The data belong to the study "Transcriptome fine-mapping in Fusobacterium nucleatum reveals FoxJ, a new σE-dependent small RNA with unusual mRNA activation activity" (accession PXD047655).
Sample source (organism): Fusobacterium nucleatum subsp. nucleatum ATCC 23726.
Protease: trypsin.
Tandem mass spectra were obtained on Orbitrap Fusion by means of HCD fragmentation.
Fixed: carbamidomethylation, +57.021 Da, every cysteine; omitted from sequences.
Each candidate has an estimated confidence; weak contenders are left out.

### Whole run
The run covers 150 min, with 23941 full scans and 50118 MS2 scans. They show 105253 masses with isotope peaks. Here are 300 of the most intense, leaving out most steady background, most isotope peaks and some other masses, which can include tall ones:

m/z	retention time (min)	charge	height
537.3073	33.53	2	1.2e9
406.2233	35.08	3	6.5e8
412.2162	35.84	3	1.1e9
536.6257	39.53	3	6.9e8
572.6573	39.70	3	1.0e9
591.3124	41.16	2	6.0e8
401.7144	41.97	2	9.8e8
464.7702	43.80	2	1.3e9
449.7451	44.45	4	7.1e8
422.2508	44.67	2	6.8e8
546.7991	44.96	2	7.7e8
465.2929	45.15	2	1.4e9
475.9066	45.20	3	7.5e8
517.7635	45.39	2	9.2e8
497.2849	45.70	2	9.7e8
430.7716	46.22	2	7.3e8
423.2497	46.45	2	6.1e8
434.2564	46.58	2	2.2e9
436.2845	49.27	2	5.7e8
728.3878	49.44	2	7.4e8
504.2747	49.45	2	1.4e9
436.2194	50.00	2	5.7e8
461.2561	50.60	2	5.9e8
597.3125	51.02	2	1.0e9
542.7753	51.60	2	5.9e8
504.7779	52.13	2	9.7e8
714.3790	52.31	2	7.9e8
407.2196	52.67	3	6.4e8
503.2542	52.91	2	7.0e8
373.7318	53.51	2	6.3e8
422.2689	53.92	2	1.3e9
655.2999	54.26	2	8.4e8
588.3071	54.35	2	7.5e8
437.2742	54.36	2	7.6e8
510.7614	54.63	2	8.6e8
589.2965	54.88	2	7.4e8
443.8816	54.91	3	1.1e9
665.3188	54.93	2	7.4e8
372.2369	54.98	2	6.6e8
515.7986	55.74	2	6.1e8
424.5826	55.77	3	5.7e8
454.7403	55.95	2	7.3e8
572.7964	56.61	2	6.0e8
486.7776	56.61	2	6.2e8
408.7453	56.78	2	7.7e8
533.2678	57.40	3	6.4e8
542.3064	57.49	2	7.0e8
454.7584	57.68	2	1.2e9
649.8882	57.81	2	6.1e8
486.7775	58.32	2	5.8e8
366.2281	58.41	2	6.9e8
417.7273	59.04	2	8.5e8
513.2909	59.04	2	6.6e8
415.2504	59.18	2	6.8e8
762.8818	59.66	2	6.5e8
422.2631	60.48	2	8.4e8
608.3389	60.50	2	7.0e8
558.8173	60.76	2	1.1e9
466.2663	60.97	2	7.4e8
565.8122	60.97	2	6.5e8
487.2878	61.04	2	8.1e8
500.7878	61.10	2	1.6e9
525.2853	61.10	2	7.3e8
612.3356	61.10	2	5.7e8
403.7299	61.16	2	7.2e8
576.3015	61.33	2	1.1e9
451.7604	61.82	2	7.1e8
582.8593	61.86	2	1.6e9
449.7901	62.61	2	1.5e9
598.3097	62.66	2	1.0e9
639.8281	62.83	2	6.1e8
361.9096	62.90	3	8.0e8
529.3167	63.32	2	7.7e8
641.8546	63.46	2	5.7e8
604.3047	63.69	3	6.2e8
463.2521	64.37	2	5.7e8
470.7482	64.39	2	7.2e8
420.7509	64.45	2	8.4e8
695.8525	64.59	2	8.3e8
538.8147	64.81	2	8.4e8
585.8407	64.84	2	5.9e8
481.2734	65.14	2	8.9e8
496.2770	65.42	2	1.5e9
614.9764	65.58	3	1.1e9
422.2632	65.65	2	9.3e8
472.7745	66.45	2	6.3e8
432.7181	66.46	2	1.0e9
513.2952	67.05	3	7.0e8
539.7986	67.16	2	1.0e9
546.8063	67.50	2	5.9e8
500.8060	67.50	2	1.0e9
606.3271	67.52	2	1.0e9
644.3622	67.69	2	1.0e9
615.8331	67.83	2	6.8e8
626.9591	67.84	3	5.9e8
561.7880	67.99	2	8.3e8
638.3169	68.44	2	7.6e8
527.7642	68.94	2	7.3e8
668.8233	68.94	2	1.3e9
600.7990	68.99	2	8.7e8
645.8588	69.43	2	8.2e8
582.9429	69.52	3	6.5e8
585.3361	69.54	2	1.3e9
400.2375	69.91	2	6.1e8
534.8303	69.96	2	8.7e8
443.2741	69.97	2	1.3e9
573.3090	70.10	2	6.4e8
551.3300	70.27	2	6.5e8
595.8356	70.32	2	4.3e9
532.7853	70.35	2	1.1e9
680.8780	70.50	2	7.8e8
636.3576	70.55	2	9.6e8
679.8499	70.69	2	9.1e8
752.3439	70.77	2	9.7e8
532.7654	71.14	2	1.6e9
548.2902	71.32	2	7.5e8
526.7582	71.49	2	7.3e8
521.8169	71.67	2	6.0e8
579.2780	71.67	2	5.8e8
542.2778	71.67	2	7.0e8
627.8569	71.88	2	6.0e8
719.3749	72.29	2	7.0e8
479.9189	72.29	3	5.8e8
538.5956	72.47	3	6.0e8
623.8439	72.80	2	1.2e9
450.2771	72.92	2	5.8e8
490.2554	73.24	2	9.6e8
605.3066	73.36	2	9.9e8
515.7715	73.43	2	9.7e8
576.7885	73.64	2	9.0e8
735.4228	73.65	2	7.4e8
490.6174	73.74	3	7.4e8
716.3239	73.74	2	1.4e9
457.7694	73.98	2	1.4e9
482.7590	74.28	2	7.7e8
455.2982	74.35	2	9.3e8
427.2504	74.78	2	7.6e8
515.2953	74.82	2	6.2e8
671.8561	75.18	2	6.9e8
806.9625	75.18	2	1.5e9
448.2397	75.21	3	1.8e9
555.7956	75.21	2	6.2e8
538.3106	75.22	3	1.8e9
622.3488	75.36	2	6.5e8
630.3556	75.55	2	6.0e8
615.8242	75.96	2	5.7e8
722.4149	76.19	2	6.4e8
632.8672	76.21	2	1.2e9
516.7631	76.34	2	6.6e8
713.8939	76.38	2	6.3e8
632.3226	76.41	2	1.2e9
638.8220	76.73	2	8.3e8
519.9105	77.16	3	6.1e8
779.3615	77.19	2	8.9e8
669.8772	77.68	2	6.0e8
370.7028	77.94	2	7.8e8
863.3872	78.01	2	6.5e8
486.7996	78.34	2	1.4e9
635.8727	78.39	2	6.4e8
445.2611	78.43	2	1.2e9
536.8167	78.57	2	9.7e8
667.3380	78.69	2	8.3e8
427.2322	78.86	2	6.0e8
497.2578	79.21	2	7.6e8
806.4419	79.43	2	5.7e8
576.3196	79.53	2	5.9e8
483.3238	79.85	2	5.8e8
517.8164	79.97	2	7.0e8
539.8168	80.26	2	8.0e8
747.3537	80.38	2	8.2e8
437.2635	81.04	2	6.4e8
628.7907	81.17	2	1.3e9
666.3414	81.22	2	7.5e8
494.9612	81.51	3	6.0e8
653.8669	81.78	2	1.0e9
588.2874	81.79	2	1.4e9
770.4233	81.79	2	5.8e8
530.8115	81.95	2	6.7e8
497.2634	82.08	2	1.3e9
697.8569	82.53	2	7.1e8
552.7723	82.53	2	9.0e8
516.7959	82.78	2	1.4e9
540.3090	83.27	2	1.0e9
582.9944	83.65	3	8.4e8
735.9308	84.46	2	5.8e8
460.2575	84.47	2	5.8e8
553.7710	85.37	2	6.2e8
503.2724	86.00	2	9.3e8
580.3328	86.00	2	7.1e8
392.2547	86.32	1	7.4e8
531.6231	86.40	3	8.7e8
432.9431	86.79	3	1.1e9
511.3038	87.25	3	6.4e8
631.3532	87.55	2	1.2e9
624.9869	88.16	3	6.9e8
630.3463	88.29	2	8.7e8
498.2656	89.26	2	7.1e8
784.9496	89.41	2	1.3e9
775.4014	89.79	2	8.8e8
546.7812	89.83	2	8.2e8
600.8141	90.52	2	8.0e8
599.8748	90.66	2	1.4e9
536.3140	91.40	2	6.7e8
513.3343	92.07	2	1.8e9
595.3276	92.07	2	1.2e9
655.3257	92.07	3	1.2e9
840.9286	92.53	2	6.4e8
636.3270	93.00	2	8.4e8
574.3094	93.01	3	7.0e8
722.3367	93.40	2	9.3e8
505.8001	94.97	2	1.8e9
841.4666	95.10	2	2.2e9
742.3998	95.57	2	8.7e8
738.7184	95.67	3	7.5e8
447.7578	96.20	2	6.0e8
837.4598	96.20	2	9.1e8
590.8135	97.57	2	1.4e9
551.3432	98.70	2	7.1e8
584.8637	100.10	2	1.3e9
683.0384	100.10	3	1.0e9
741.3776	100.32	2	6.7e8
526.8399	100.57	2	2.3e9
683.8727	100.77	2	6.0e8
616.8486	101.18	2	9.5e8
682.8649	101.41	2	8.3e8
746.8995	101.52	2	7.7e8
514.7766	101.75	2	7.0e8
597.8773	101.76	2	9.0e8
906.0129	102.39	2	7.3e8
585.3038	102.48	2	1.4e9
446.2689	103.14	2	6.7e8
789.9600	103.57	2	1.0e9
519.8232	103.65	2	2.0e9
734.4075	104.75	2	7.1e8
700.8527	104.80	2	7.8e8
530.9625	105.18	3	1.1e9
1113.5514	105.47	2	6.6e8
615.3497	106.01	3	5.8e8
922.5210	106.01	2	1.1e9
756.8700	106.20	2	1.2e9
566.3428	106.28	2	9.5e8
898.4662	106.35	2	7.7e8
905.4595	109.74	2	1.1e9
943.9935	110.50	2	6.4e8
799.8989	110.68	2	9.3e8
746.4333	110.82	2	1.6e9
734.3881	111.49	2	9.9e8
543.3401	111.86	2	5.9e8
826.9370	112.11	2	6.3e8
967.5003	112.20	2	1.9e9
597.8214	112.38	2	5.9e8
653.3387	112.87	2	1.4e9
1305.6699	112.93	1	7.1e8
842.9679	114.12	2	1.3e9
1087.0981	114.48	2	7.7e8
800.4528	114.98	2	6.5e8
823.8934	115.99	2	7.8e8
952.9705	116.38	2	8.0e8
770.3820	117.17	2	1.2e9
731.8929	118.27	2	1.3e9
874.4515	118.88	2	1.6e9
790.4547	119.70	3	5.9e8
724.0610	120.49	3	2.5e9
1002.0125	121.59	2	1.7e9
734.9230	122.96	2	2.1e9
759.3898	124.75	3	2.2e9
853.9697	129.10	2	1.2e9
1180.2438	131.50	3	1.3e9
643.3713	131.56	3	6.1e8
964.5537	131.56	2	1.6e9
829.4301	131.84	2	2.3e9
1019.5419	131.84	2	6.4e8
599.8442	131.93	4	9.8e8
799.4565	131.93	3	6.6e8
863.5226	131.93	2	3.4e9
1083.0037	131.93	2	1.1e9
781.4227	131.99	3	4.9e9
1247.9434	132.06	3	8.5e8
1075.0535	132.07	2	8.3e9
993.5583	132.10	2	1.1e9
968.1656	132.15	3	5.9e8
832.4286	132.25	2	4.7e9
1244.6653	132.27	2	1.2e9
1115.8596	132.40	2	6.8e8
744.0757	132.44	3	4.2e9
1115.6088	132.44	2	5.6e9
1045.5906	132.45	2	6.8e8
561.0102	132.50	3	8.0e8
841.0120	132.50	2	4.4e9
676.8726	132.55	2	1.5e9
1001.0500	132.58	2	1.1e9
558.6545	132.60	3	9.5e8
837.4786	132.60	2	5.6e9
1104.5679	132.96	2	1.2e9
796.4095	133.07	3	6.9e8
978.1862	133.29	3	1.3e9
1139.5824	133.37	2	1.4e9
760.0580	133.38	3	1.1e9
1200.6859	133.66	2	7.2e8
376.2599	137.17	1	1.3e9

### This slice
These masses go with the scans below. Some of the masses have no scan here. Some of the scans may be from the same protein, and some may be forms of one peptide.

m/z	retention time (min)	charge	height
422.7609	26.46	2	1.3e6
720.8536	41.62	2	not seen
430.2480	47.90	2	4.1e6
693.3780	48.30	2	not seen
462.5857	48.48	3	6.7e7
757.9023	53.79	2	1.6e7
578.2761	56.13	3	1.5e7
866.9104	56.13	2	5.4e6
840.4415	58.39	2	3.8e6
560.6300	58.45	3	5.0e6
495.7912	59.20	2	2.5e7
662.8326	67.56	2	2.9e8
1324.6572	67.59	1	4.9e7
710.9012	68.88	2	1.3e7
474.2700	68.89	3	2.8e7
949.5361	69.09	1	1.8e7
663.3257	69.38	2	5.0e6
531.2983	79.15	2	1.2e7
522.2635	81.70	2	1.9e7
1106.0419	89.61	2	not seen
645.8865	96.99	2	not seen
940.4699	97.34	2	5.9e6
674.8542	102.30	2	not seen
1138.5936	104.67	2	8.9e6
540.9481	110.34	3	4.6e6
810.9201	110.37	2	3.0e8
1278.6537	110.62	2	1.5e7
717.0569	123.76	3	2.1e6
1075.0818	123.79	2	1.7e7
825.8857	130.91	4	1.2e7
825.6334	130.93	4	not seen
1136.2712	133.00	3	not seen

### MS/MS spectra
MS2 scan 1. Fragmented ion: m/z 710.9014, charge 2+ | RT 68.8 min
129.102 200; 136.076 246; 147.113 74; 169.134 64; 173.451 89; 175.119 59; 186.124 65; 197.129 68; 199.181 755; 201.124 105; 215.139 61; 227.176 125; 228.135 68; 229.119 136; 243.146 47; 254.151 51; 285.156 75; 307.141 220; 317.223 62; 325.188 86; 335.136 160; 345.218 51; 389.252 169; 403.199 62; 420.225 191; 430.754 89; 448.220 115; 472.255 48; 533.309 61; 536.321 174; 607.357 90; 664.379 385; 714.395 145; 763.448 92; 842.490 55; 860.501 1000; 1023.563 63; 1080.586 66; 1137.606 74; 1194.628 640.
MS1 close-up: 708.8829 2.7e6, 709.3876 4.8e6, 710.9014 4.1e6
Ion assignments: 129.102 [y1-H2O]; 136.076 [immonium Y]; 147.113 [y1]; 169.134 [internal-PV-CO]; 186.124 [internal-GK]; 197.129 [internal-PV]; 199.181 [a2]; 227.176 [b2]; 228.135 [internal-IGG]; 243.146 [internal-GGK]; 254.151 [internal-PVG]; 285.156 [internal-IGGG]; 325.188 [internal-PVGA]; 335.136 [internal-GGGY]; 389.252 [y4]; 430.754 [y9 2+]; 472.255 [internal-PVGAF]; 536.321 [y5]; 607.357 [y6]; 664.379 [y7]; 763.448 [y8]; 860.501 [y9]; 1023.563 [y10]; 1080.586 [y11]; 1137.606 [y12]; 1194.628 [y13]
Peptide: IIGGGYPVGAFGGKK 0.99
From: Glutamate-1-semialdehyde 2,1-aminomutase (hemL, Q8RFY7)

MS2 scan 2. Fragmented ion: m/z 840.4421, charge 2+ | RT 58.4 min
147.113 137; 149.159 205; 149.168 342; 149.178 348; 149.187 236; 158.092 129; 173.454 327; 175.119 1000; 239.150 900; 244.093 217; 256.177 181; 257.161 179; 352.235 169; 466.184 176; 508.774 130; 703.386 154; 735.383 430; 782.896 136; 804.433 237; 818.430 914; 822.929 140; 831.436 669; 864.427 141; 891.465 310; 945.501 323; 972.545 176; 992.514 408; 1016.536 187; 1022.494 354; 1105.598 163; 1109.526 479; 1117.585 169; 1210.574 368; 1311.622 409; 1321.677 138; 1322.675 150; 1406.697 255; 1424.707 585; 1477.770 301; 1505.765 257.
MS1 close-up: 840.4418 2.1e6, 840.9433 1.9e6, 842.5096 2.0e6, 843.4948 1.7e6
Ion assignments: 158.092 [y1-NH3]; 175.119 [y1]; 239.150 [b2-NH3]; 256.177 [b2]; 257.161 [y2-NH3]; 352.235 [b3-NH3]; 508.774 [b10 2+]; 735.383 [y7]; 831.436 [parent-H2O 2+]; 864.427 [y8]; 945.501 [b9]; 1016.536 [b10]; 1022.494 [y10]; 1109.526 [y11]; 1117.585 [b11]; 1210.574 [y12]; 1311.622 [y13]; 1406.697 [b14]; 1424.707 [y14]; 1477.770 [a15]; 1505.765 [b15]
Peptide: VRLTTSGTEATMSAVR 0.99
From: Glutamate-1-semialdehyde 2,1-aminomutase (hemL, Q8RFY7)

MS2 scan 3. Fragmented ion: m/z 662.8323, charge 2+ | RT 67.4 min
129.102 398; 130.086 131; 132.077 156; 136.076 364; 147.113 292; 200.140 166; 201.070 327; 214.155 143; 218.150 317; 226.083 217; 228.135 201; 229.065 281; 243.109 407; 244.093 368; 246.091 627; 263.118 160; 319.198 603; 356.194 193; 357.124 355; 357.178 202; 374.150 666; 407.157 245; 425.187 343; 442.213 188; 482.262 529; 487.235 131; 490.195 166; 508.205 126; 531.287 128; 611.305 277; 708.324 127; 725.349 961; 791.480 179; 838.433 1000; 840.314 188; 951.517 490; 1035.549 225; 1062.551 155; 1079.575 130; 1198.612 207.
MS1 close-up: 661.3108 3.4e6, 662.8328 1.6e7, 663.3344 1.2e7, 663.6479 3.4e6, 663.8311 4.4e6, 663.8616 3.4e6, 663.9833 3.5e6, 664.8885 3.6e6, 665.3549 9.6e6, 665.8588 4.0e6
Ion assignments: 129.102 [y1-H2O]; 130.086 [y1-NH3]; 136.076 [immonium Y]; 147.113 [y1]; 200.140 [y2-H2O]; 218.150 [y2]; 226.083 [internal-NE-H2O]; 228.135 [internal-IN]; 229.065 [b2-NH3]; 243.109 [internal-NQ]; 244.093 [internal-NE]; 246.091 [b2]; 319.198 [y3]; 356.194 [internal-NQL]; 357.124 [b3-NH3]; 357.178 [internal-INE]; 374.150 [b3]; 407.157 [internal-NEY]; 482.262 [y4]; 487.235 [b4]; 508.205 [internal-NEYT]; 531.287 [y9-H2O 2+]; 611.305 [y5]; 708.324 [y6-NH3]; 725.349 [y6]; 838.433 [y7]; 951.517 [y8]; 1062.551 [y9-NH3]; 1079.575 [y9]
Peptide: MNQLINEYTAK 0.99
From: Glutaconyl-CoA decarboxylase subunit alpha (gcdA, D5RC23)

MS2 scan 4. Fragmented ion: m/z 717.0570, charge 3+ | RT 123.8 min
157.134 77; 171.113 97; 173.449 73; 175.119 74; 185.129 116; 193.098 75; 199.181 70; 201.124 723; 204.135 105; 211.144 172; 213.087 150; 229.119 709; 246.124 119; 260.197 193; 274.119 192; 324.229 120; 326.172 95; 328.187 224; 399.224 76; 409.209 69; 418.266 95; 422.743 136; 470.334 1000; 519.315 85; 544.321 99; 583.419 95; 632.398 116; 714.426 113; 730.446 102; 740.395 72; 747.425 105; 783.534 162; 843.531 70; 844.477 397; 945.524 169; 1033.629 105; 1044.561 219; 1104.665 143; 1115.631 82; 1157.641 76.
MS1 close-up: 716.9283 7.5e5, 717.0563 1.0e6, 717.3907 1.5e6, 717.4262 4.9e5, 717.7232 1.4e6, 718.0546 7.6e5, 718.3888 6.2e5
Ion assignments: 157.134 [a2]; 185.129 [b2]; 201.124 [y4-NH3 2+]; 204.135 [y2]; 326.172 [internal-PDL]; 418.266 [y4]; 422.743 [y8 2+]; 519.315 [y5]; 632.398 [y6]; 740.395 [b8]; 747.425 [y7]; 844.477 [y8]; 945.524 [y9]; 1115.631 [y11]
Peptide: LALGGAQEFFGITPDLTTLGK 0.99
From: Glutamate-1-semialdehyde 2,1-aminomutase (hemL, Q8RFY7)
Likely interfering peptide: DLVASYSLIPLLK/2 at m/z 716.43, with 229.119 [b2]; 260.197 [y2]; 328.187 [b3]; 399.224 [b4]; 470.334 [y4]; 583.419 [y5]; 783.534 [y7]; 1033.629 [y9]; 1104.665 [y10]

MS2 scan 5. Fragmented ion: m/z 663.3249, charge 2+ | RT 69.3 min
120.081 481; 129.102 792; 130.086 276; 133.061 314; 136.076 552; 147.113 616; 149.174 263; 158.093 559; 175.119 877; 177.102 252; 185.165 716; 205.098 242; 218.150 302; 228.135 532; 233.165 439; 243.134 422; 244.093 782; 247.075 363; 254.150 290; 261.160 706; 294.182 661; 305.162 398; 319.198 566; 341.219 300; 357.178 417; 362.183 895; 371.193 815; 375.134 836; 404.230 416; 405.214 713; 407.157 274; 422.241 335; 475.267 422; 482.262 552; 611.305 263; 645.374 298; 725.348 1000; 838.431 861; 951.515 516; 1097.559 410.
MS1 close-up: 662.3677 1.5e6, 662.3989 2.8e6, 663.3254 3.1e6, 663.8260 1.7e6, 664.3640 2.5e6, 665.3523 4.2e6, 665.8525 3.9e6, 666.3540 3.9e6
Compared with scan 3, this peptide measures about 0.99 Da heavier. Recurring here: scan 3's y1, y2, y3, y4, y5, y6, y7 and y8. Shifted by that mass: scan 3's b2 to 247.075, b3 to 375.134.
Ion assignments: 129.102 [y1-H2O]; 130.086 [y1-NH3]; 136.076 [immonium Y]; 147.113 [y1]; 218.150 [y2]; 247.075 [b2]; 319.198 [y3]; 341.219 [internal-LIN]; 357.178 [internal-N(deam)QL]; 375.134 [b3]; 407.157 [internal-NEY]; 482.262 [y4]; 611.305 [y5]; 725.348 [y6]; 838.431 [y7]; 951.515 [y8]
Peptide: MN(deam)QLINEYTAK 0.98
From: Glutaconyl-CoA decarboxylase subunit alpha (gcdA, D5RC23)

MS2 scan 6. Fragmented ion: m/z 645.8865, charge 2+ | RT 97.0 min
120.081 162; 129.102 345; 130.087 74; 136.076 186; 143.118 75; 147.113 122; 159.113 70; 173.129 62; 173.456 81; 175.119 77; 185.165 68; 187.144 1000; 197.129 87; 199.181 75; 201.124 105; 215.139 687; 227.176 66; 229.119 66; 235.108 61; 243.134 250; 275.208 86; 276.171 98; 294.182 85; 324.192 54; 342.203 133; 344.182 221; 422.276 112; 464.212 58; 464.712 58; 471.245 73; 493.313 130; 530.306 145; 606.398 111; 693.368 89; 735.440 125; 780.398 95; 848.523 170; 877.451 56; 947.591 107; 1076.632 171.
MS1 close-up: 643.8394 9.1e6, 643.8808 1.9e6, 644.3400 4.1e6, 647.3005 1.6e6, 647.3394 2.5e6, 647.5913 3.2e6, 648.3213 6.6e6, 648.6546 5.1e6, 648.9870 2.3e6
Ion assignments: 120.081 [immonium F]; 129.102 [y1-H2O]; 130.087 [y1-NH3]; 147.113 [y1]; 187.144 [a2]; 197.129 [b2-H2O]; 201.124 [internal-EV-CO]; 215.139 [b2]; 229.119 [internal-EV]; 243.134 [internal-LE]; 275.208 [y2]; 276.171 [internal-FK]; 324.192 [internal-LEV-H2O]; 342.203 [internal-LEV]; 344.182 [b3]; 422.276 [y3]; 471.245 [internal-EVIE]; 493.313 [y4]; 530.306 [y9-NH3 2+]; 606.398 [y5]; 735.440 [y6]; 848.523 [y7]; 947.591 [y8]; 1076.632 [y9]
Peptide: TLEVIEIAFKK 0.99
From: a variant or close relative of Glutamate-1-semialdehyde 2,1-aminomutase (hemL, Q8RFY7)

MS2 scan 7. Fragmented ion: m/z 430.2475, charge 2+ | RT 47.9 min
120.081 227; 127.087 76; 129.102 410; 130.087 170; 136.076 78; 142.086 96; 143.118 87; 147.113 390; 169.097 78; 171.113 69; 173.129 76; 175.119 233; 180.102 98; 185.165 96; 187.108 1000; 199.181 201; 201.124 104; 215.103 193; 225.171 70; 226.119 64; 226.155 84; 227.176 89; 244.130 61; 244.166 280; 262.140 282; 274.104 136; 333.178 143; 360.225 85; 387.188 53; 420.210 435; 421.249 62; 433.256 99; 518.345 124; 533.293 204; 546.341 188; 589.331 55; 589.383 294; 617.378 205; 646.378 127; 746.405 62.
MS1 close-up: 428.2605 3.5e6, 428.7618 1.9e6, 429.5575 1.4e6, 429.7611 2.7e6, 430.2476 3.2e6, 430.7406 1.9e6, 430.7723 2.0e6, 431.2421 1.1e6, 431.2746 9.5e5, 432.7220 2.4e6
Ion assignments: 129.102 [y1-H2O]; 130.087 [y1-NH3]; 143.118 [a2]; 147.113 [y1]; 171.113 [b2]; 360.225 [y3]; 387.188 [b4]; 746.405 [y7]
Peptide: IGDTINVK 0.90
From: Efflux ABC transporter, permease protein (HMPREF0397_0849, D5RCB4)
Likely interfering peptide: DVIISADK/2 at m/z 430.74, with 215.103 [b2]; 262.140 [y2]; 333.178 [y3]; 420.210 [y4]; 533.293 [y5]; 646.378 [y6]

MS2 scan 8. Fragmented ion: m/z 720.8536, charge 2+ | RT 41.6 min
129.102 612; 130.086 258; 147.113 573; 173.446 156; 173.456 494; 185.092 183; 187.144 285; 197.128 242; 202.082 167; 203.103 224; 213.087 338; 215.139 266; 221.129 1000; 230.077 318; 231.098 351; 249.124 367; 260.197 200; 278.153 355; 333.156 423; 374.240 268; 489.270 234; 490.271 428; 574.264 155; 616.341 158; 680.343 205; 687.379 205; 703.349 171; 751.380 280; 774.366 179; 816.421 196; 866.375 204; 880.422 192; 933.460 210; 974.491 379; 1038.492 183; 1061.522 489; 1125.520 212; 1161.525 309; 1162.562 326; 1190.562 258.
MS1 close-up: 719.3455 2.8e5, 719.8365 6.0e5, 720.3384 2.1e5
Ion assignments: 187.144 [a2]; 197.128 [b2-H2O]; 215.139 [b2]; 616.341 [y6-CH4SO]; 680.343 [y6]; 687.379 [y7-CH4SO]; 751.380 [y7]; 816.421 [y8-CH4SO]; 880.422 [y8]; 974.491 [y10-CH4SO]; 1038.492 [y10]; 1061.522 [y11-CH4SO]; 1125.520 [y11]
Peptide: LTTSGTEATM(ox)SAVR 0.90
From: Glutamate-1-semialdehyde 2,1-aminomutase (hemL, Q8RFY7)

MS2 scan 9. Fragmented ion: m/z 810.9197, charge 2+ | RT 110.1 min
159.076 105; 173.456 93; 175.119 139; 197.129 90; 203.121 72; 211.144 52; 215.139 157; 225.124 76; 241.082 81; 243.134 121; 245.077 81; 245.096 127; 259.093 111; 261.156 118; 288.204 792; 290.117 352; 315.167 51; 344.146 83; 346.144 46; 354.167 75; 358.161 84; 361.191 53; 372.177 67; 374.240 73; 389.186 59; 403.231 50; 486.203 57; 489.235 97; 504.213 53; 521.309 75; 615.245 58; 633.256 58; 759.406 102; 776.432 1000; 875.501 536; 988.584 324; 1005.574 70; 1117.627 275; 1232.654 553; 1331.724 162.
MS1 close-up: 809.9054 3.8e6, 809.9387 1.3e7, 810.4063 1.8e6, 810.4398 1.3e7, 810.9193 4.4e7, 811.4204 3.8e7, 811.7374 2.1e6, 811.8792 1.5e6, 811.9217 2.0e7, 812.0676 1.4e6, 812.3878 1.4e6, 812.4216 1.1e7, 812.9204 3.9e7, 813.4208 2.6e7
Ion assignments: 159.076 [b2]; 175.119 [y1]; 197.129 [internal-VP]; 211.144 [internal-PL]; 215.139 [internal-EI-CO]; 225.124 [internal-EI-H2O]; 243.134 [internal-EI]; 245.077 [internal-DE]; 288.204 [y2]; 290.117 [b3]; 344.146 [internal-VDE]; 346.144 [internal-MVD]; 358.161 [internal-DEI]; 361.191 [a4]; 389.186 [b4]; 403.231 [y3]; 486.203 [b5-H2O]; 489.235 [internal-PLYD]; 504.213 [b5]; 615.245 [b6-H2O]; 633.256 [b6]; 759.406 [y6-NH3]; 776.432 [y6]; 875.501 [y7]; 988.584 [y8]; 1117.627 [y9]; 1232.654 [y10]; 1331.724 [y11]
Peptide: TGMVDEIVPLYDLR 0.99
From: Glutaconyl-CoA decarboxylase subunit alpha (gcdA, D5RC23)

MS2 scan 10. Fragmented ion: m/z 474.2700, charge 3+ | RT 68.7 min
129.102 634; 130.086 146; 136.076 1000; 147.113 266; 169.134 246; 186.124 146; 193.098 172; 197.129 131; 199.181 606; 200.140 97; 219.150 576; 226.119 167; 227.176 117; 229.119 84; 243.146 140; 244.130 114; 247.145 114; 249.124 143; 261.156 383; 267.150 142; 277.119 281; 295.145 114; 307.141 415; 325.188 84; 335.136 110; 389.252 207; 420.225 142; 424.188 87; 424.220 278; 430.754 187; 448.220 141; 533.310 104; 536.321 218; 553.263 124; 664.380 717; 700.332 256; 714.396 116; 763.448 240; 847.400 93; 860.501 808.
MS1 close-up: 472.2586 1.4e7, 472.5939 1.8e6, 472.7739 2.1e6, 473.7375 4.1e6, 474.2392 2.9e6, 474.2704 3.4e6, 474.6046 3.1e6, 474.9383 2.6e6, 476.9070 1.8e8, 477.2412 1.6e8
The same neutral mass as scan 1, in a different charge state and at about the same time. Shared peaks include that scan's b2, y1, y4, y5, y7, y8, y9 and y9 2+.
Ion assignments: 129.102 [y1-H2O]; 130.086 [y1-NH3]; 136.076 [immonium Y]; 147.113 [y1]; 169.134 [internal-PV-CO]; 186.124 [internal-GK]; 197.129 [internal-PV]; 199.181 [a2]; 227.176 [b2]; 243.146 [internal-GGK]; 325.188 [internal-PVGA]; 335.136 [internal-GGGY]; 389.252 [y4]; 430.754 [y9 2+]; 536.321 [y5]; 664.380 [y7]; 763.448 [y8]; 860.501 [y9]
Peptide: IIGGGYPVGAFGGKK 0.99
From: Glutamate-1-semialdehyde 2,1-aminomutase (hemL, Q8RFY7)

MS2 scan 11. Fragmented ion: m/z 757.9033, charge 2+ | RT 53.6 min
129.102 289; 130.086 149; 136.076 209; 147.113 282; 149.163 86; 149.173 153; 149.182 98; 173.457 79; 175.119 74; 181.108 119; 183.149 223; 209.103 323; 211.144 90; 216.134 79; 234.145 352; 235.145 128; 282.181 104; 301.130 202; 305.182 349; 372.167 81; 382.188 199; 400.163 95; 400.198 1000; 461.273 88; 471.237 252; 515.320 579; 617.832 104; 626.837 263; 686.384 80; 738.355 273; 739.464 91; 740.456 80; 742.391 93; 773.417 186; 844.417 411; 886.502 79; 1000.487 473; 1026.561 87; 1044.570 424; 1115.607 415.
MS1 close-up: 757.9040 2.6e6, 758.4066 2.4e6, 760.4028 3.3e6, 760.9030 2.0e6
Ion assignments: 129.102 [y1-H2O]; 130.086 [y1-NH3]; 136.076 [immonium Y]; 147.113 [y1]; 181.108 [internal-HA-CO]; 183.149 [internal-PI-CO]; 209.103 [internal-HA]; 211.144 [internal-PI]; 216.134 [y2-H2O]; 234.145 [y2]; 235.145 [a2]; 282.181 [internal-PIA]; 301.130 [internal-YH]; 305.182 [y3]; 372.167 [internal-YHA]; 382.188 [b3-H2O]; 400.198 [b3]; 471.237 [b4]; 515.320 [y5]; 617.832 [y13-H2O 2+]; 626.837 [y13 2+]; 686.384 [y7]; 742.391 [b7]; 773.417 [y8]; 886.502 [y9]; 1000.487 [b10]; 1026.561 [y11-H2O]; 1044.570 [y11]; 1115.607 [y12]
Peptide: VYHAGTLSGNPIASK 0.99
From: Glutamate-1-semialdehyde 2,1-aminomutase (hemL, Q8RFY7)

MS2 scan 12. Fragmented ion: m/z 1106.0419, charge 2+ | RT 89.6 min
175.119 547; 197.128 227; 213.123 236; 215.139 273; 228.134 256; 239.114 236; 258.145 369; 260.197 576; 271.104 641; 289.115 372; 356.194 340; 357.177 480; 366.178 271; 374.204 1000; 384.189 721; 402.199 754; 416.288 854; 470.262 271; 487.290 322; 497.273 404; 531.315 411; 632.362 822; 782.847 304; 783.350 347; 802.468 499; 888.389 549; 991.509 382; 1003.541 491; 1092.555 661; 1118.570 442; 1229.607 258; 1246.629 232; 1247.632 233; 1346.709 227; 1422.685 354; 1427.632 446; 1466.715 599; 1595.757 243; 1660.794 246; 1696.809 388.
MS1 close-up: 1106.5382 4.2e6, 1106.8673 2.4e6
Ion assignments: 197.128 [internal-LT-H2O]; 215.139 [internal-LT]; 258.145 [internal-SGL]; 260.197 [y2]; 271.104 [b4-H2O]; 289.115 [b4]; 374.204 [a5]; 384.189 [b5-H2O]; 402.199 [b5]; 416.288 [y4]; 497.273 [b6-H2O]; 531.315 [y5]; 632.362 [y6]; 802.468 [y8]; 1003.541 [y10]; 1118.570 [y11]; 1229.607 [y12-NH3]; 1246.629 [y12]; 1247.632 [y12 isotope]; 1466.715 [y14]; 1595.757 [y15]; 1696.809 [y16]
Peptide: SGSGLLTEGYQDSNGITDGVLK 0.99
From: Glutamate-1-semialdehyde 2,1-aminomutase (hemL, Q8RFY7)

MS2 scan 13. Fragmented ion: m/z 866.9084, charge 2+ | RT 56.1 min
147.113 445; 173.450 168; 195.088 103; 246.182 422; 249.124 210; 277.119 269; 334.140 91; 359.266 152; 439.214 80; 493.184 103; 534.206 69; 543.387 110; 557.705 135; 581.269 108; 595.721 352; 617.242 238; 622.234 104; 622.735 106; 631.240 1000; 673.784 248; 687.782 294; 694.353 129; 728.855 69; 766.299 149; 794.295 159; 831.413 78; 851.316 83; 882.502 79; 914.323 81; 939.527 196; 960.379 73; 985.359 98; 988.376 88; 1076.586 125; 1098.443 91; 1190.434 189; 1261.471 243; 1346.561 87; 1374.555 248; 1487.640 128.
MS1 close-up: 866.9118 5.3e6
Ion assignments: 147.113 [y1]; 195.088 [internal-HG]; 246.182 [y2]; 249.124 [a2]; 277.119 [b2]; 334.140 [b3]; 359.266 [y3]; 543.387 [y5]; 595.721 [b10 2+]; 622.234 [b11-H2O 2+]; 622.735 [b11-H2O 2+ isotope]; 631.240 [b11 2+]; 687.782 [b12 2+]; 728.855 [y13 2+]; 766.299 [a6]; 794.295 [b6]; 851.316 [b7]; 882.502 [y8]; 939.527 [y9]; 960.379 [a8]; 988.376 [b8]; 1076.586 [y10]; 1190.434 [b10]; 1261.471 [b11]; 1346.561 [a12]; 1374.555 [b12]; 1487.640 [b13]
Peptide: FEGCYHGHSDALLVK 0.99
From: Glutamate-1-semialdehyde 2,1-aminomutase (hemL, Q8RFY7)

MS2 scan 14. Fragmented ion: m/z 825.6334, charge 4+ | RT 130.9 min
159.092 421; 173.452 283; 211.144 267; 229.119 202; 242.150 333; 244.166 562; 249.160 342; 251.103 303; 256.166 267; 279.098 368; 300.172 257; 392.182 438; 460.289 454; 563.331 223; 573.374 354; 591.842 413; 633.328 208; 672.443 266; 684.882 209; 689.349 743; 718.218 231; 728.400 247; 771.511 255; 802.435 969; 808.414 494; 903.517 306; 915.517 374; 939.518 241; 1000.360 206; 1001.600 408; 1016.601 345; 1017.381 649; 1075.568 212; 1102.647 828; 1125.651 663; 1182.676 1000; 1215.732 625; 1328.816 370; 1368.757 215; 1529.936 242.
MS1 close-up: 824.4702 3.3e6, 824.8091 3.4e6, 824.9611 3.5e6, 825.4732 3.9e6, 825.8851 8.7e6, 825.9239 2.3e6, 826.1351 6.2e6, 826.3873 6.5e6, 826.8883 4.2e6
Ion assignments: 159.092 [immonium W]; 211.144 [internal-PL]; 229.119 [internal-ID]; 244.166 [y2]; 251.103 [internal-DY-CO]; 279.098 [internal-DY]; 300.172 [b2]; 392.182 [internal-YID]; 563.331 [y10 2+]; 591.842 [y11 2+]; 684.882 [y12 2+]; 689.349 [y6]; 728.400 [y13 2+]; 802.435 [y7]; 808.414 [y14 2+]; 915.517 [y8]; 1000.360 [b8-NH3]; 1017.381 [b8]; 1125.651 [y10]; 1182.676 [y11]; 1368.757 [y12]
Peptide: IWDEDDNEYIDYICSWGPLILGHNHPK 0.90
From: Glutamate-1-semialdehyde 2,1-aminomutase (hemL, Q8RFY7)
Likely interfering peptide: AAIQNSTSVASLLLTTEVVIANKK/3 at m/z 824.48, with 256.166 [b3]; 460.289 [y4]; 573.374 [y5]; 672.443 [y6]; 771.511 [y7]; 1001.600 [y9]; 1102.647 [y10]; 1215.732 [y11]; 1328.816 [y12]

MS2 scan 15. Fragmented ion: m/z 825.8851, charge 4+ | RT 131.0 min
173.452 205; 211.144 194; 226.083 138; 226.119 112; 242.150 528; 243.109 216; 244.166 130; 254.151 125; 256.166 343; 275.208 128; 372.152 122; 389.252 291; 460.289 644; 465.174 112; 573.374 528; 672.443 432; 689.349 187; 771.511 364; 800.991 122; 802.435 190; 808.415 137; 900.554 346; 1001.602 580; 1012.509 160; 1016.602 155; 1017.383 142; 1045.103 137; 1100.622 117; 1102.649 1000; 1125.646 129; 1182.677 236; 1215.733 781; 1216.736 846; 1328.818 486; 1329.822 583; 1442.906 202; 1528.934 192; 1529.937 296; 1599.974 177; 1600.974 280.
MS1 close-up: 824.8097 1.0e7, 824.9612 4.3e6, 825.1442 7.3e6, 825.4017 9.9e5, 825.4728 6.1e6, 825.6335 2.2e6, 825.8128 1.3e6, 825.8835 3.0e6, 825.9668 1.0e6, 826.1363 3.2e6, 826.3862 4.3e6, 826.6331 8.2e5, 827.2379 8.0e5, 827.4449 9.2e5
Ion assignments: 244.166 [y2]; 689.349 [y6]; 802.435 [y7]; 808.415 [y14 2+]; 1017.383 [b8]; 1125.646 [y10]; 1182.677 [y11]
Peptide: IWDEDDNEYIDYICSWGPLILGHNHPK isolated at M+1 0.90
From: Glutamate-1-semialdehyde 2,1-aminomutase (hemL, Q8RFY7)

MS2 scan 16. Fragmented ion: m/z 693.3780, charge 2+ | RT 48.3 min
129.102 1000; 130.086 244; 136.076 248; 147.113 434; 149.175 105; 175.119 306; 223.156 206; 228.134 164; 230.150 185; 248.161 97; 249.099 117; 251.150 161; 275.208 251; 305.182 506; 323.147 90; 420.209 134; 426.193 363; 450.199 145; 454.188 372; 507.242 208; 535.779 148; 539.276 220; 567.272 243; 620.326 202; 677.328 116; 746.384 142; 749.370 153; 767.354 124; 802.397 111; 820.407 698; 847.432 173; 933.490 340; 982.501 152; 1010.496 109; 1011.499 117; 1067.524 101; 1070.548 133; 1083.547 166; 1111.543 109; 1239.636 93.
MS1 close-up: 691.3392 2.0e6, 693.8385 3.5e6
Ion assignments: 129.102 [y1-H2O]; 130.086 [y1-NH3]; 136.076 [immonium Y]; 147.113 [y1]; 275.208 [y2]; 620.326 [b10 2+]; 746.384 [b6]; 847.432 [b7]; 982.501 [a8]; 1010.496 [b8]; 1011.499 [b8 isotope]; 1083.547 [a9]; 1111.543 [b9]; 1239.636 [b10]
Peptide: AIREFETYTKK 0.99
From: Glutaconyl-CoA decarboxylase subunit alpha (gcdA, D5RC23)
Likely interfering peptide: MGQHIAELSDGTK/2 at m/z 693.84, with 248.161 [y2]; 305.182 [y3]; 420.209 [y4]; 454.188 [b4]; 507.242 [y5]; 567.272 [b5]; 749.370 [y7]; 767.354 [b7]; 820.407 [y8]; 933.490 [y9]; 1070.548 [y10]

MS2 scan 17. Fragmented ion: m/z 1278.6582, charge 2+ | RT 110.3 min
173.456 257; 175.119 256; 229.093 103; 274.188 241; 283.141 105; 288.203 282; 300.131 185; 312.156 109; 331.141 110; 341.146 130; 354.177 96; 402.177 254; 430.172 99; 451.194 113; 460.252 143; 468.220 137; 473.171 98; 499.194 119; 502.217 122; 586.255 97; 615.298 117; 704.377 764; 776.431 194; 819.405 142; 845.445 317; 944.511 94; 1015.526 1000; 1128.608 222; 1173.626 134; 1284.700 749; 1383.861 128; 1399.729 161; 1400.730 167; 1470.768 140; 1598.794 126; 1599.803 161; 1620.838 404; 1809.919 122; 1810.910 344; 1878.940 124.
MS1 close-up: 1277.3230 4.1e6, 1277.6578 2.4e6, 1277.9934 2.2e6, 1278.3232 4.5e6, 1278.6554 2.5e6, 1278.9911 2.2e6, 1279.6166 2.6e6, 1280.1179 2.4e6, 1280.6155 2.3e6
Ion assignments: 175.119 [y1]; 288.203 [y2]; 776.431 [y6]; 1620.838 [y14]
Peptide: SRPAYCAKTGMVDEIVPLYDLR isolated at M+2 0.60 or something else 0.40
From: Glutaconyl-CoA decarboxylase subunit alpha (gcdA, D5RC23), if the peptide is right

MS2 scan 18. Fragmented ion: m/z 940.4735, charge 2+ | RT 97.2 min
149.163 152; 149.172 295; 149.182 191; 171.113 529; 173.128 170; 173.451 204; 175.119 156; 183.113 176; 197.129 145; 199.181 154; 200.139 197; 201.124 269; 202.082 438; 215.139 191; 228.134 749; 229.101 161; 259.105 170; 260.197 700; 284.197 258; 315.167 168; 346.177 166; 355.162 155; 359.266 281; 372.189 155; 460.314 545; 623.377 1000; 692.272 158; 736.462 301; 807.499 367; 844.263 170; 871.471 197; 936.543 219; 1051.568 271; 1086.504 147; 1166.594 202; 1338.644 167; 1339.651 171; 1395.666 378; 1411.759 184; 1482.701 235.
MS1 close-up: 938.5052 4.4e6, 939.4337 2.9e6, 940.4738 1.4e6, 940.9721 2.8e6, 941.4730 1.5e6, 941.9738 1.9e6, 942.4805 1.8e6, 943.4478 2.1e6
Ion assignments: 171.113 [b2]; 173.128 [internal-TV-CO]; 183.113 [internal-TV-H2O]; 200.139 [internal-IN-CO]; 201.124 [internal-TV]; 202.082 [internal-NS]; 228.134 [internal-IN]; 259.105 [internal-NSG]; 260.197 [y2]; 284.197 [b3]; 315.167 [internal-INS]; 359.266 [y3]; 372.189 [internal-INSG]; 460.314 [y4]; 623.377 [y5]; 736.462 [y6]; 807.499 [y7]; 936.543 [y8]; 1051.568 [y9]; 1166.594 [y10]; 1338.644 [y12]; 1339.651 [y12 isotope]; 1395.666 [y13]; 1482.701 [y14]
Peptide: GIINSGGDDDEAIYTVLK 0.90
From: Efflux ABC transporter, permease protein (HMPREF0397_0849, D5RCB4)

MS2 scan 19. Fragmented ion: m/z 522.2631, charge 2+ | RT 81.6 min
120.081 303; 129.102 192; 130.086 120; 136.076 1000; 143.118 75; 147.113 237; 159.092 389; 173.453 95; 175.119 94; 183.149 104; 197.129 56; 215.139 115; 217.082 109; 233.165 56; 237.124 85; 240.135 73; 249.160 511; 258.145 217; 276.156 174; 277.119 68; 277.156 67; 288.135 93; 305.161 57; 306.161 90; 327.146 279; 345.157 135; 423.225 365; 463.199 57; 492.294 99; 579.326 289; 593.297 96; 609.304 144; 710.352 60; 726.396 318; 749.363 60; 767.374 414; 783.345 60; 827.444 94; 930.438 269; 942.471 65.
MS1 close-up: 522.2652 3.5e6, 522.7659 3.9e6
Ion assignments: 120.081 [immonium F]; 129.102 [y1-H2O]; 130.086 [y1-NH3]; 136.076 [immonium Y]; 147.113 [y1]; 159.092 [immonium W]; 249.160 [a2]; 258.145 [y2-H2O]; 276.156 [y2]; 277.119 [internal-FE]; 277.156 [b2]; 288.135 [internal-TW]; 327.146 [internal-GTW-H2O]; 345.157 [internal-GTW]; 423.225 [y3]; 463.199 [internal-WFE]; 609.304 [y4]; 710.352 [y5]; 749.363 [y6-H2O]; 767.374 [y6]; 930.438 [y7]
Peptide: IYGTWFEK 0.99
From: Efflux ABC transporter, permease protein (HMPREF0397_0849, D5RCB4)

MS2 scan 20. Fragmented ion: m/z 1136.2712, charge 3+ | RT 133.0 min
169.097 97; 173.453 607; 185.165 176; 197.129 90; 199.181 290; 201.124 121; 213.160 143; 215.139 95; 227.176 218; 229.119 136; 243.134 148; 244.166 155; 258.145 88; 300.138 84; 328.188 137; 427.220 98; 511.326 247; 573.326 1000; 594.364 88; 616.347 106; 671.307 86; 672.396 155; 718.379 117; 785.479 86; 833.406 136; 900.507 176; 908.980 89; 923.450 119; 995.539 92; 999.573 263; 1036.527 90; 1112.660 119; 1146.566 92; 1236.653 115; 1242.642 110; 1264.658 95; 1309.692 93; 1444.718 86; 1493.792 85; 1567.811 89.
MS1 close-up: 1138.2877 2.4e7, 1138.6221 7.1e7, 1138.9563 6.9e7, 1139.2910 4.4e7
Ion assignments: 199.181 [a2]; 227.176 [b2]; 258.145 [y2-H2O]; 328.188 [y6-NH3 2+]; 427.220 [internal-PSIE]; 573.326 [y5]; 672.396 [y6]; 718.379 [internal-PTKYEV]; 785.479 [y7]; 900.507 [y8]; 999.573 [y9]; 1112.660 [y10]
Peptide: IIEN(deam)GSSYGLPTKYEVDLAELIVDIVPSIEK isolated at M+1 0.55 or something else 0.45
From: Glutamate-1-semialdehyde 2,1-aminomutase (hemL, Q8RFY7), if the peptide is right

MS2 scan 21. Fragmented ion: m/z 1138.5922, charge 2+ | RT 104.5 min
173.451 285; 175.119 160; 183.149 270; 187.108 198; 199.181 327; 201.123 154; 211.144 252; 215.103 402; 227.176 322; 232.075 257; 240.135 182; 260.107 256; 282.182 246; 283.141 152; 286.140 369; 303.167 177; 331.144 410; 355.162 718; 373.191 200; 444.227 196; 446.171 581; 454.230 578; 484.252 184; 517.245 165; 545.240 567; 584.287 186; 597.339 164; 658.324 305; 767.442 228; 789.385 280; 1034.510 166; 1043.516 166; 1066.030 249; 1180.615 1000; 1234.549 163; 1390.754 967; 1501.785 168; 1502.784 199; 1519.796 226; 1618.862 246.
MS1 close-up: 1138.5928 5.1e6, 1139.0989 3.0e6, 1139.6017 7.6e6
Ion assignments: 183.149 [internal-PI-CO]; 187.108 [a2]; 199.181 [internal-LI-CO]; 211.144 [internal-PI]; 215.103 [b2]; 227.176 [internal-LI]; 232.075 [internal-AC]; 260.107 [internal-CV]; 282.182 [internal-IPA]; 283.141 [internal-PAN]; 286.140 [b3]; 331.144 [internal-VAC]; 373.191 [internal-CVI]; 444.227 [internal-ACVI]; 446.171 [b4]; 484.252 [y4]; 517.245 [a5]; 545.240 [b5]; 584.287 [internal-PANMGL]; 597.339 [y5]; 658.324 [b6]; 767.442 [y7]; 1180.615 [y11]; 1390.754 [y13]; 1501.785 [y14-H2O]; 1502.784 [y14-H2O isotope]; 1519.796 [y14]; 1618.862 [y15]
Peptide: DVACVIVEPIPANMGLIEAHK 0.99
From: a variant or close relative of Glutamate-1-semialdehyde 2,1-aminomutase (hemL, Q8RFY7)

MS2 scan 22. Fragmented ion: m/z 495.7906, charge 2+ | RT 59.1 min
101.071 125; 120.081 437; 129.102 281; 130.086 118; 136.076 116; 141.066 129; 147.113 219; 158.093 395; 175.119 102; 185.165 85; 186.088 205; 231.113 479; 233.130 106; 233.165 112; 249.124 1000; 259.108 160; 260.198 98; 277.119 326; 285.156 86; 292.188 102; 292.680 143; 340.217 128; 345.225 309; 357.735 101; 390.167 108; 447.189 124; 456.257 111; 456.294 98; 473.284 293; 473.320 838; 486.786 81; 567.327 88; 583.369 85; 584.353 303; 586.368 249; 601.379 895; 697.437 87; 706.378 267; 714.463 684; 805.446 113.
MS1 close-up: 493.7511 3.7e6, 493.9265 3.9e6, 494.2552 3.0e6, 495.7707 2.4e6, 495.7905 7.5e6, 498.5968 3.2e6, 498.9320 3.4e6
Ion assignments: 101.071 [immonium Q]; 120.081 [immonium F]; 129.102 [y1-H2O]; 130.086 [y1-NH3]; 147.113 [y1]; 158.093 [internal-QG-CO]; 186.088 [internal-QG]; 249.124 [a2]; 259.108 [b2-H2O]; 277.119 [b2]; 292.680 [y5-NH3 2+]; 357.735 [y6 2+]; 456.294 [y4-NH3]; 473.320 [y4]; 486.786 [parent-H2O 2+]; 584.353 [y5-NH3]; 601.379 [y5]; 697.437 [y6-NH3]; 714.463 [y6]
Peptide: EFLQGLRK 0.99
From: a variant or close relative of Glutamate-1-semialdehyde 2,1-aminomutase (hemL, Q8RFY7)

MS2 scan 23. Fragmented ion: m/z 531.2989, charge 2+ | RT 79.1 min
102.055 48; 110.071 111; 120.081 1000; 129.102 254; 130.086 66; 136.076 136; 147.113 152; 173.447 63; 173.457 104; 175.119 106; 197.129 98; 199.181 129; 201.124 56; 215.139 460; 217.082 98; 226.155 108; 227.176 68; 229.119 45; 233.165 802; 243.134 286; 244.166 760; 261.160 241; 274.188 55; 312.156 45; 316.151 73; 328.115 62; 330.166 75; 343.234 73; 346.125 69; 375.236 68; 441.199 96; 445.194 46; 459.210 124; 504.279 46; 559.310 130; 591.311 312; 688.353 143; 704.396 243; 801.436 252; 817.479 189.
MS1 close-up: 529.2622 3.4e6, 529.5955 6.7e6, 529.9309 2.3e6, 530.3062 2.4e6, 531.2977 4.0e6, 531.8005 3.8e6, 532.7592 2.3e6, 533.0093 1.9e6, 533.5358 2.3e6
Ion assignments: 102.055 [immonium E]; 120.081 [immonium F]; 129.102 [y1-H2O]; 130.086 [y1-NH3]; 147.113 [y1]; 197.129 [internal-VP]; 199.181 [internal-LL-CO]; 201.124 [internal-EV-CO]; 215.139 [internal-LE-CO]; 217.082 [internal-ES]; 226.155 [y2-H2O]; 227.176 [internal-LL]; 229.119 [internal-EV]; 233.165 [a2]; 243.134 [internal-LE]; 244.166 [y2]; 261.160 [b2]; 312.156 [internal-LES-H2O]; 316.151 [internal-SEV]; 328.115 [internal-ESE-H2O]; 330.166 [internal-LES]; 343.234 [y3]; 346.125 [internal-ESE]; 445.194 [internal-ESEV]; 459.210 [internal-LESE]; 559.310 [y5]; 688.353 [y6]; 801.436 [y7]
Peptide: FLLESEVPK 0.99
From: Efflux ABC transporter, permease protein (HMPREF0397_0849, D5RCB4)

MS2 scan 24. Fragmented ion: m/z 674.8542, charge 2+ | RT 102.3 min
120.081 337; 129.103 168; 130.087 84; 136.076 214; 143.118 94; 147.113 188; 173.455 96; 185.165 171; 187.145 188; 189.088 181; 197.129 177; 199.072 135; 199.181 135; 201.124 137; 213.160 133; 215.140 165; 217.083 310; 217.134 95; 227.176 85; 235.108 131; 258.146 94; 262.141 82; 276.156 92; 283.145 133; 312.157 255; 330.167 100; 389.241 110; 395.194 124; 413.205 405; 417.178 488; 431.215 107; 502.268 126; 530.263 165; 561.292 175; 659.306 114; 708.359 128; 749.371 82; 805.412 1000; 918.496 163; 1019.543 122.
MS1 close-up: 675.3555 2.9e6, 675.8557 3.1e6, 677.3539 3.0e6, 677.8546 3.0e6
Ion assignments: 120.081 [immonium F]; 129.103 [y1-H2O]; 130.087 [y1-NH3]; 147.113 [y1]; 187.145 [internal-TL-CO]; 189.088 [a2]; 197.129 [internal-TL-H2O]; 199.072 [b2-H2O]; 215.140 [internal-TL]; 217.083 [b2]; 258.146 [y2-H2O]; 276.156 [y2]; 312.157 [b3-H2O]; 330.167 [b3]; 389.241 [y3]; 413.205 [b4-H2O]; 417.178 [internal-PFGD]; 431.215 [b4]; 530.263 [internal-PFGDI]; 561.292 [y5]; 659.306 [internal-PFGDIE]; 708.359 [y6]; 805.412 [y7]; 918.496 [y8]; 1019.543 [y9]
Peptide: DTLTLPFGDIEK 0.99
From: Glutamate-1-semialdehyde 2,1-aminomutase (hemL, Q8RFY7)

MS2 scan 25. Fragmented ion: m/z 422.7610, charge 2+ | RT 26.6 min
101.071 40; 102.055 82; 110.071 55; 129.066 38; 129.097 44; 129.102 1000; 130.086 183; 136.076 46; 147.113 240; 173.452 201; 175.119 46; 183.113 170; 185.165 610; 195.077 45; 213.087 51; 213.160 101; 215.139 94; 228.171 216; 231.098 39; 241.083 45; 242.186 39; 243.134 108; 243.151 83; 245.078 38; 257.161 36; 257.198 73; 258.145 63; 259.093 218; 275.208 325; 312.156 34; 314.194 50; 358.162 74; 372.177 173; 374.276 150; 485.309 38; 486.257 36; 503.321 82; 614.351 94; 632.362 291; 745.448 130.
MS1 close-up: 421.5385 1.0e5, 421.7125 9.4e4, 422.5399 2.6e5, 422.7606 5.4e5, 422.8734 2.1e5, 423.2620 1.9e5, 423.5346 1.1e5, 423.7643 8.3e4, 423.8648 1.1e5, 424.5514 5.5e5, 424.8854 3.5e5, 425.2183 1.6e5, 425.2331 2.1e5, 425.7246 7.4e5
Ion assignments: 102.055 [immonium E]; 129.102 [y1-H2O]; 130.086 [y1-NH3]; 147.113 [y1]; 185.165 [a2]; 213.160 [b2]; 215.139 [internal-IE-CO]; 228.171 [internal-VK]; 231.098 [internal-EE-CO]; 241.083 [internal-EE-H2O]; 243.134 [internal-IE]; 257.198 [y2-H2O]; 259.093 [internal-EE]; 275.208 [y2]; 358.162 [internal-EEV]; 372.177 [internal-IEE]; 374.276 [y3]; 485.309 [y4-H2O]; 486.257 [internal-EEVK]; 503.321 [y4]; 614.351 [y5-H2O]; 632.362 [y5]; 745.448 [y6]
Peptide: VIEEVKK 0.90 or VLEEVKK 0.05
I/L variants: identical fragment masses.
From: Glutamate-1-semialdehyde 2,1-aminomutase (hemL, Q8RFY7)

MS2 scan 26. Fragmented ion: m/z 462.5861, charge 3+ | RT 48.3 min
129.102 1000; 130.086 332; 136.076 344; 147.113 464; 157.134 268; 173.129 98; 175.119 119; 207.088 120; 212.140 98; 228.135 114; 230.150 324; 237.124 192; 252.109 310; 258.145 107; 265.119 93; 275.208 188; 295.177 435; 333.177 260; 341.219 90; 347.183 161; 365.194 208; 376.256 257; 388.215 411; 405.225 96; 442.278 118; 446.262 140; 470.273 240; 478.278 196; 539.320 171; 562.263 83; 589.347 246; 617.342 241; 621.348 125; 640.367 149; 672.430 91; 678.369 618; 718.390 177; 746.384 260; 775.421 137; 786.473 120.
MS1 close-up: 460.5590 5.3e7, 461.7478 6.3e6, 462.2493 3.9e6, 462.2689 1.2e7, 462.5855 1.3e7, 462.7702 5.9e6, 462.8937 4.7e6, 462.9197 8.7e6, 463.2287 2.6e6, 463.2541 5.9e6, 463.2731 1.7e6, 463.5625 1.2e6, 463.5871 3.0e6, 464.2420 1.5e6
Same neutral mass as scan 16, in a different charge state and at about the same time. Shared peaks include that scan's b6, y1 and y2.
Ion assignments: 129.102 [y1-H2O]; 130.086 [y1-NH3]; 136.076 [immonium Y]; 147.113 [y1]; 157.134 [a2]; 275.208 [y2]; 376.256 [y3]; 442.278 [a4]; 470.273 [b4]; 539.320 [y4]; 562.263 [internal-REFE]; 589.347 [a5]; 617.342 [b5]; 640.367 [y5]; 718.390 [a6]; 746.384 [b6]
Peptide: AIREFETYTKK 0.99
From: Glutaconyl-CoA decarboxylase subunit alpha (gcdA, D5RC23)
Likely interfering peptide: HNLLIGEK/2 at m/z 462.27, with 252.109 [b2]; 333.177 [y3]; 365.194 [b3]; 446.262 [y4]; 478.278 [b4]; 672.430 [y6]; 786.473 [y7]

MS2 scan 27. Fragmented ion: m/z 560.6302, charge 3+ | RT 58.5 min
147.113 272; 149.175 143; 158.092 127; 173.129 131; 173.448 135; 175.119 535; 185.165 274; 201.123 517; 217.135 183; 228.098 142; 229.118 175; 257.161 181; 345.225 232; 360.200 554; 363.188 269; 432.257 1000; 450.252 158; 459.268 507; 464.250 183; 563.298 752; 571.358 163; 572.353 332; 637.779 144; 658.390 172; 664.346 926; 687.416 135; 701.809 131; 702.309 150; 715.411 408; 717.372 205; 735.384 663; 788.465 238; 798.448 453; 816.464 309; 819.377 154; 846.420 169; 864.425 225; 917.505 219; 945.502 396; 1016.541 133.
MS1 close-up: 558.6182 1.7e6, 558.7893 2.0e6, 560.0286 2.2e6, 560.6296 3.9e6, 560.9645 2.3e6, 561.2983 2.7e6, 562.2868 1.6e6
The same neutral mass as scan 2, at another charge and at about the same time. Recurring here: that scan's b9, b10, y1, y7 and y8.
Ion assignments: 158.092 [y1-NH3]; 175.119 [y1]; 257.161 [y2-NH3]; 345.225 [y3]; 432.257 [y4]; 464.250 [b9-H2O 2+]; 563.298 [y5]; 571.358 [b5]; 658.390 [b6]; 664.346 [y6]; 687.416 [a7]; 715.411 [b7]; 717.372 [y7-H2O]; 735.384 [y7]; 788.465 [a8]; 798.448 [b8-H2O]; 816.464 [b8]; 846.420 [y8-H2O]; 864.425 [y8]; 917.505 [a9]; 945.502 [b9]; 1016.541 [b10]
Peptide: VRLTTSGTEATMSAVR 0.99
From: Glutamate-1-semialdehyde 2,1-aminomutase (hemL, Q8RFY7)

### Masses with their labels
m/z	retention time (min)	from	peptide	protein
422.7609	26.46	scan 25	VIEEVKK	hemL
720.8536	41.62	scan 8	LTTSGTEATM(ox)SAVR	hemL
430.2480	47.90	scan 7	IGDTINVK	Efflux ABC transporter, permease protein (D5RCB4)
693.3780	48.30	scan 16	AIREFETYTKK	gcdA
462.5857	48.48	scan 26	AIREFETYTKK	gcdA
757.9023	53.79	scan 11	VYHAGTLSGNPIASK	hemL
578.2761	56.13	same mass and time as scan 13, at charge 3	FEGCYHGHSDALLVK	hemL
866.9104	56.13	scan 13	FEGCYHGHSDALLVK	hemL
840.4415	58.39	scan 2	VRLTTSGTEATMSAVR	hemL
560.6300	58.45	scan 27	VRLTTSGTEATMSAVR	hemL
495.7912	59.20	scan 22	EFLQGLRK	a variant or close relative of hemL
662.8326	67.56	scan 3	MNQLINEYTAK	gcdA
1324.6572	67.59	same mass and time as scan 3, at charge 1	MNQLINEYTAK	gcdA
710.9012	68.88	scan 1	IIGGGYPVGAFGGKK	hemL
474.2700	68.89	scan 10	IIGGGYPVGAFGGKK	hemL
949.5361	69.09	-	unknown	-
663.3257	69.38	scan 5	MN(deam)QLINEYTAK	gcdA
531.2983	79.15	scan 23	FLLESEVPK	Efflux ABC transporter, permease protein (D5RCB4)
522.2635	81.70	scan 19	IYGTWFEK	Efflux ABC transporter, permease protein (D5RCB4)
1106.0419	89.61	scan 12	SGSGLLTEGYQDSNGITDGVLK	hemL
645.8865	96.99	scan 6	TLEVIEIAFKK	a variant or close relative of hemL
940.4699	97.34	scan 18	GIINSGGDDDEAIYTVLK	Efflux ABC transporter, permease protein (D5RCB4)
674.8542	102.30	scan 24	DTLTLPFGDIEK	hemL
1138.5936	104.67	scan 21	DVACVIVEPIPANMGLIEAHK	a variant or close relative of hemL
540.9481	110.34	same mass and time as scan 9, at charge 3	TGMVDEIVPLYDLR	gcdA
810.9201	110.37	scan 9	TGMVDEIVPLYDLR	gcdA
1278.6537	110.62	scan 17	SRPAYCAKTGMVDEIVPLYDLR isolated at M+2 (uncertain)	gcdA, if the peptide is right
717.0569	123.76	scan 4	LALGGAQEFFGITPDLTTLGK	hemL
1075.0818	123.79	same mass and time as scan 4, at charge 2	LALGGAQEFFGITPDLTTLGK	hemL
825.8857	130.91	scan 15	IWDEDDNEYIDYICSWGPLILGHNHPK isolated at M+1	hemL
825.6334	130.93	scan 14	IWDEDDNEYIDYICSWGPLILGHNHPK	hemL
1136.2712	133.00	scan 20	IIEN(deam)GSSYGLPTKYEVDLAELIVDIVPSIEK isolated at M+1 (uncertain)	hemL, if the peptide is right

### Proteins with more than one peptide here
- Scans 1, 2, 4, 6, 8, 10, 11, 12, 13, 14, 15, 21, 22, 24, 25 and 27: 13 peptides of Glutamate-1-semialdehyde 2,1-aminomutase (hemL, Q8RFY7) or of its close relatives. Scan 20 may belong here too.
- Scans 3, 5, 9, 16 and 26: 3 peptides of Glutaconyl-CoA decarboxylase subunit alpha (gcdA, D5RC23). These scans cover residues 514-524, 533-546 and 574-584 of its 584 residues. Scan 17 may belong here too.
- Scans 7, 18, 19 and 23: 4 peptides of Efflux ABC transporter, permease protein (HMPREF0397_0849, D5RCB4). These scans cover residues 81-89, 121-128, 178-185 and 197-214 of its 426 residues.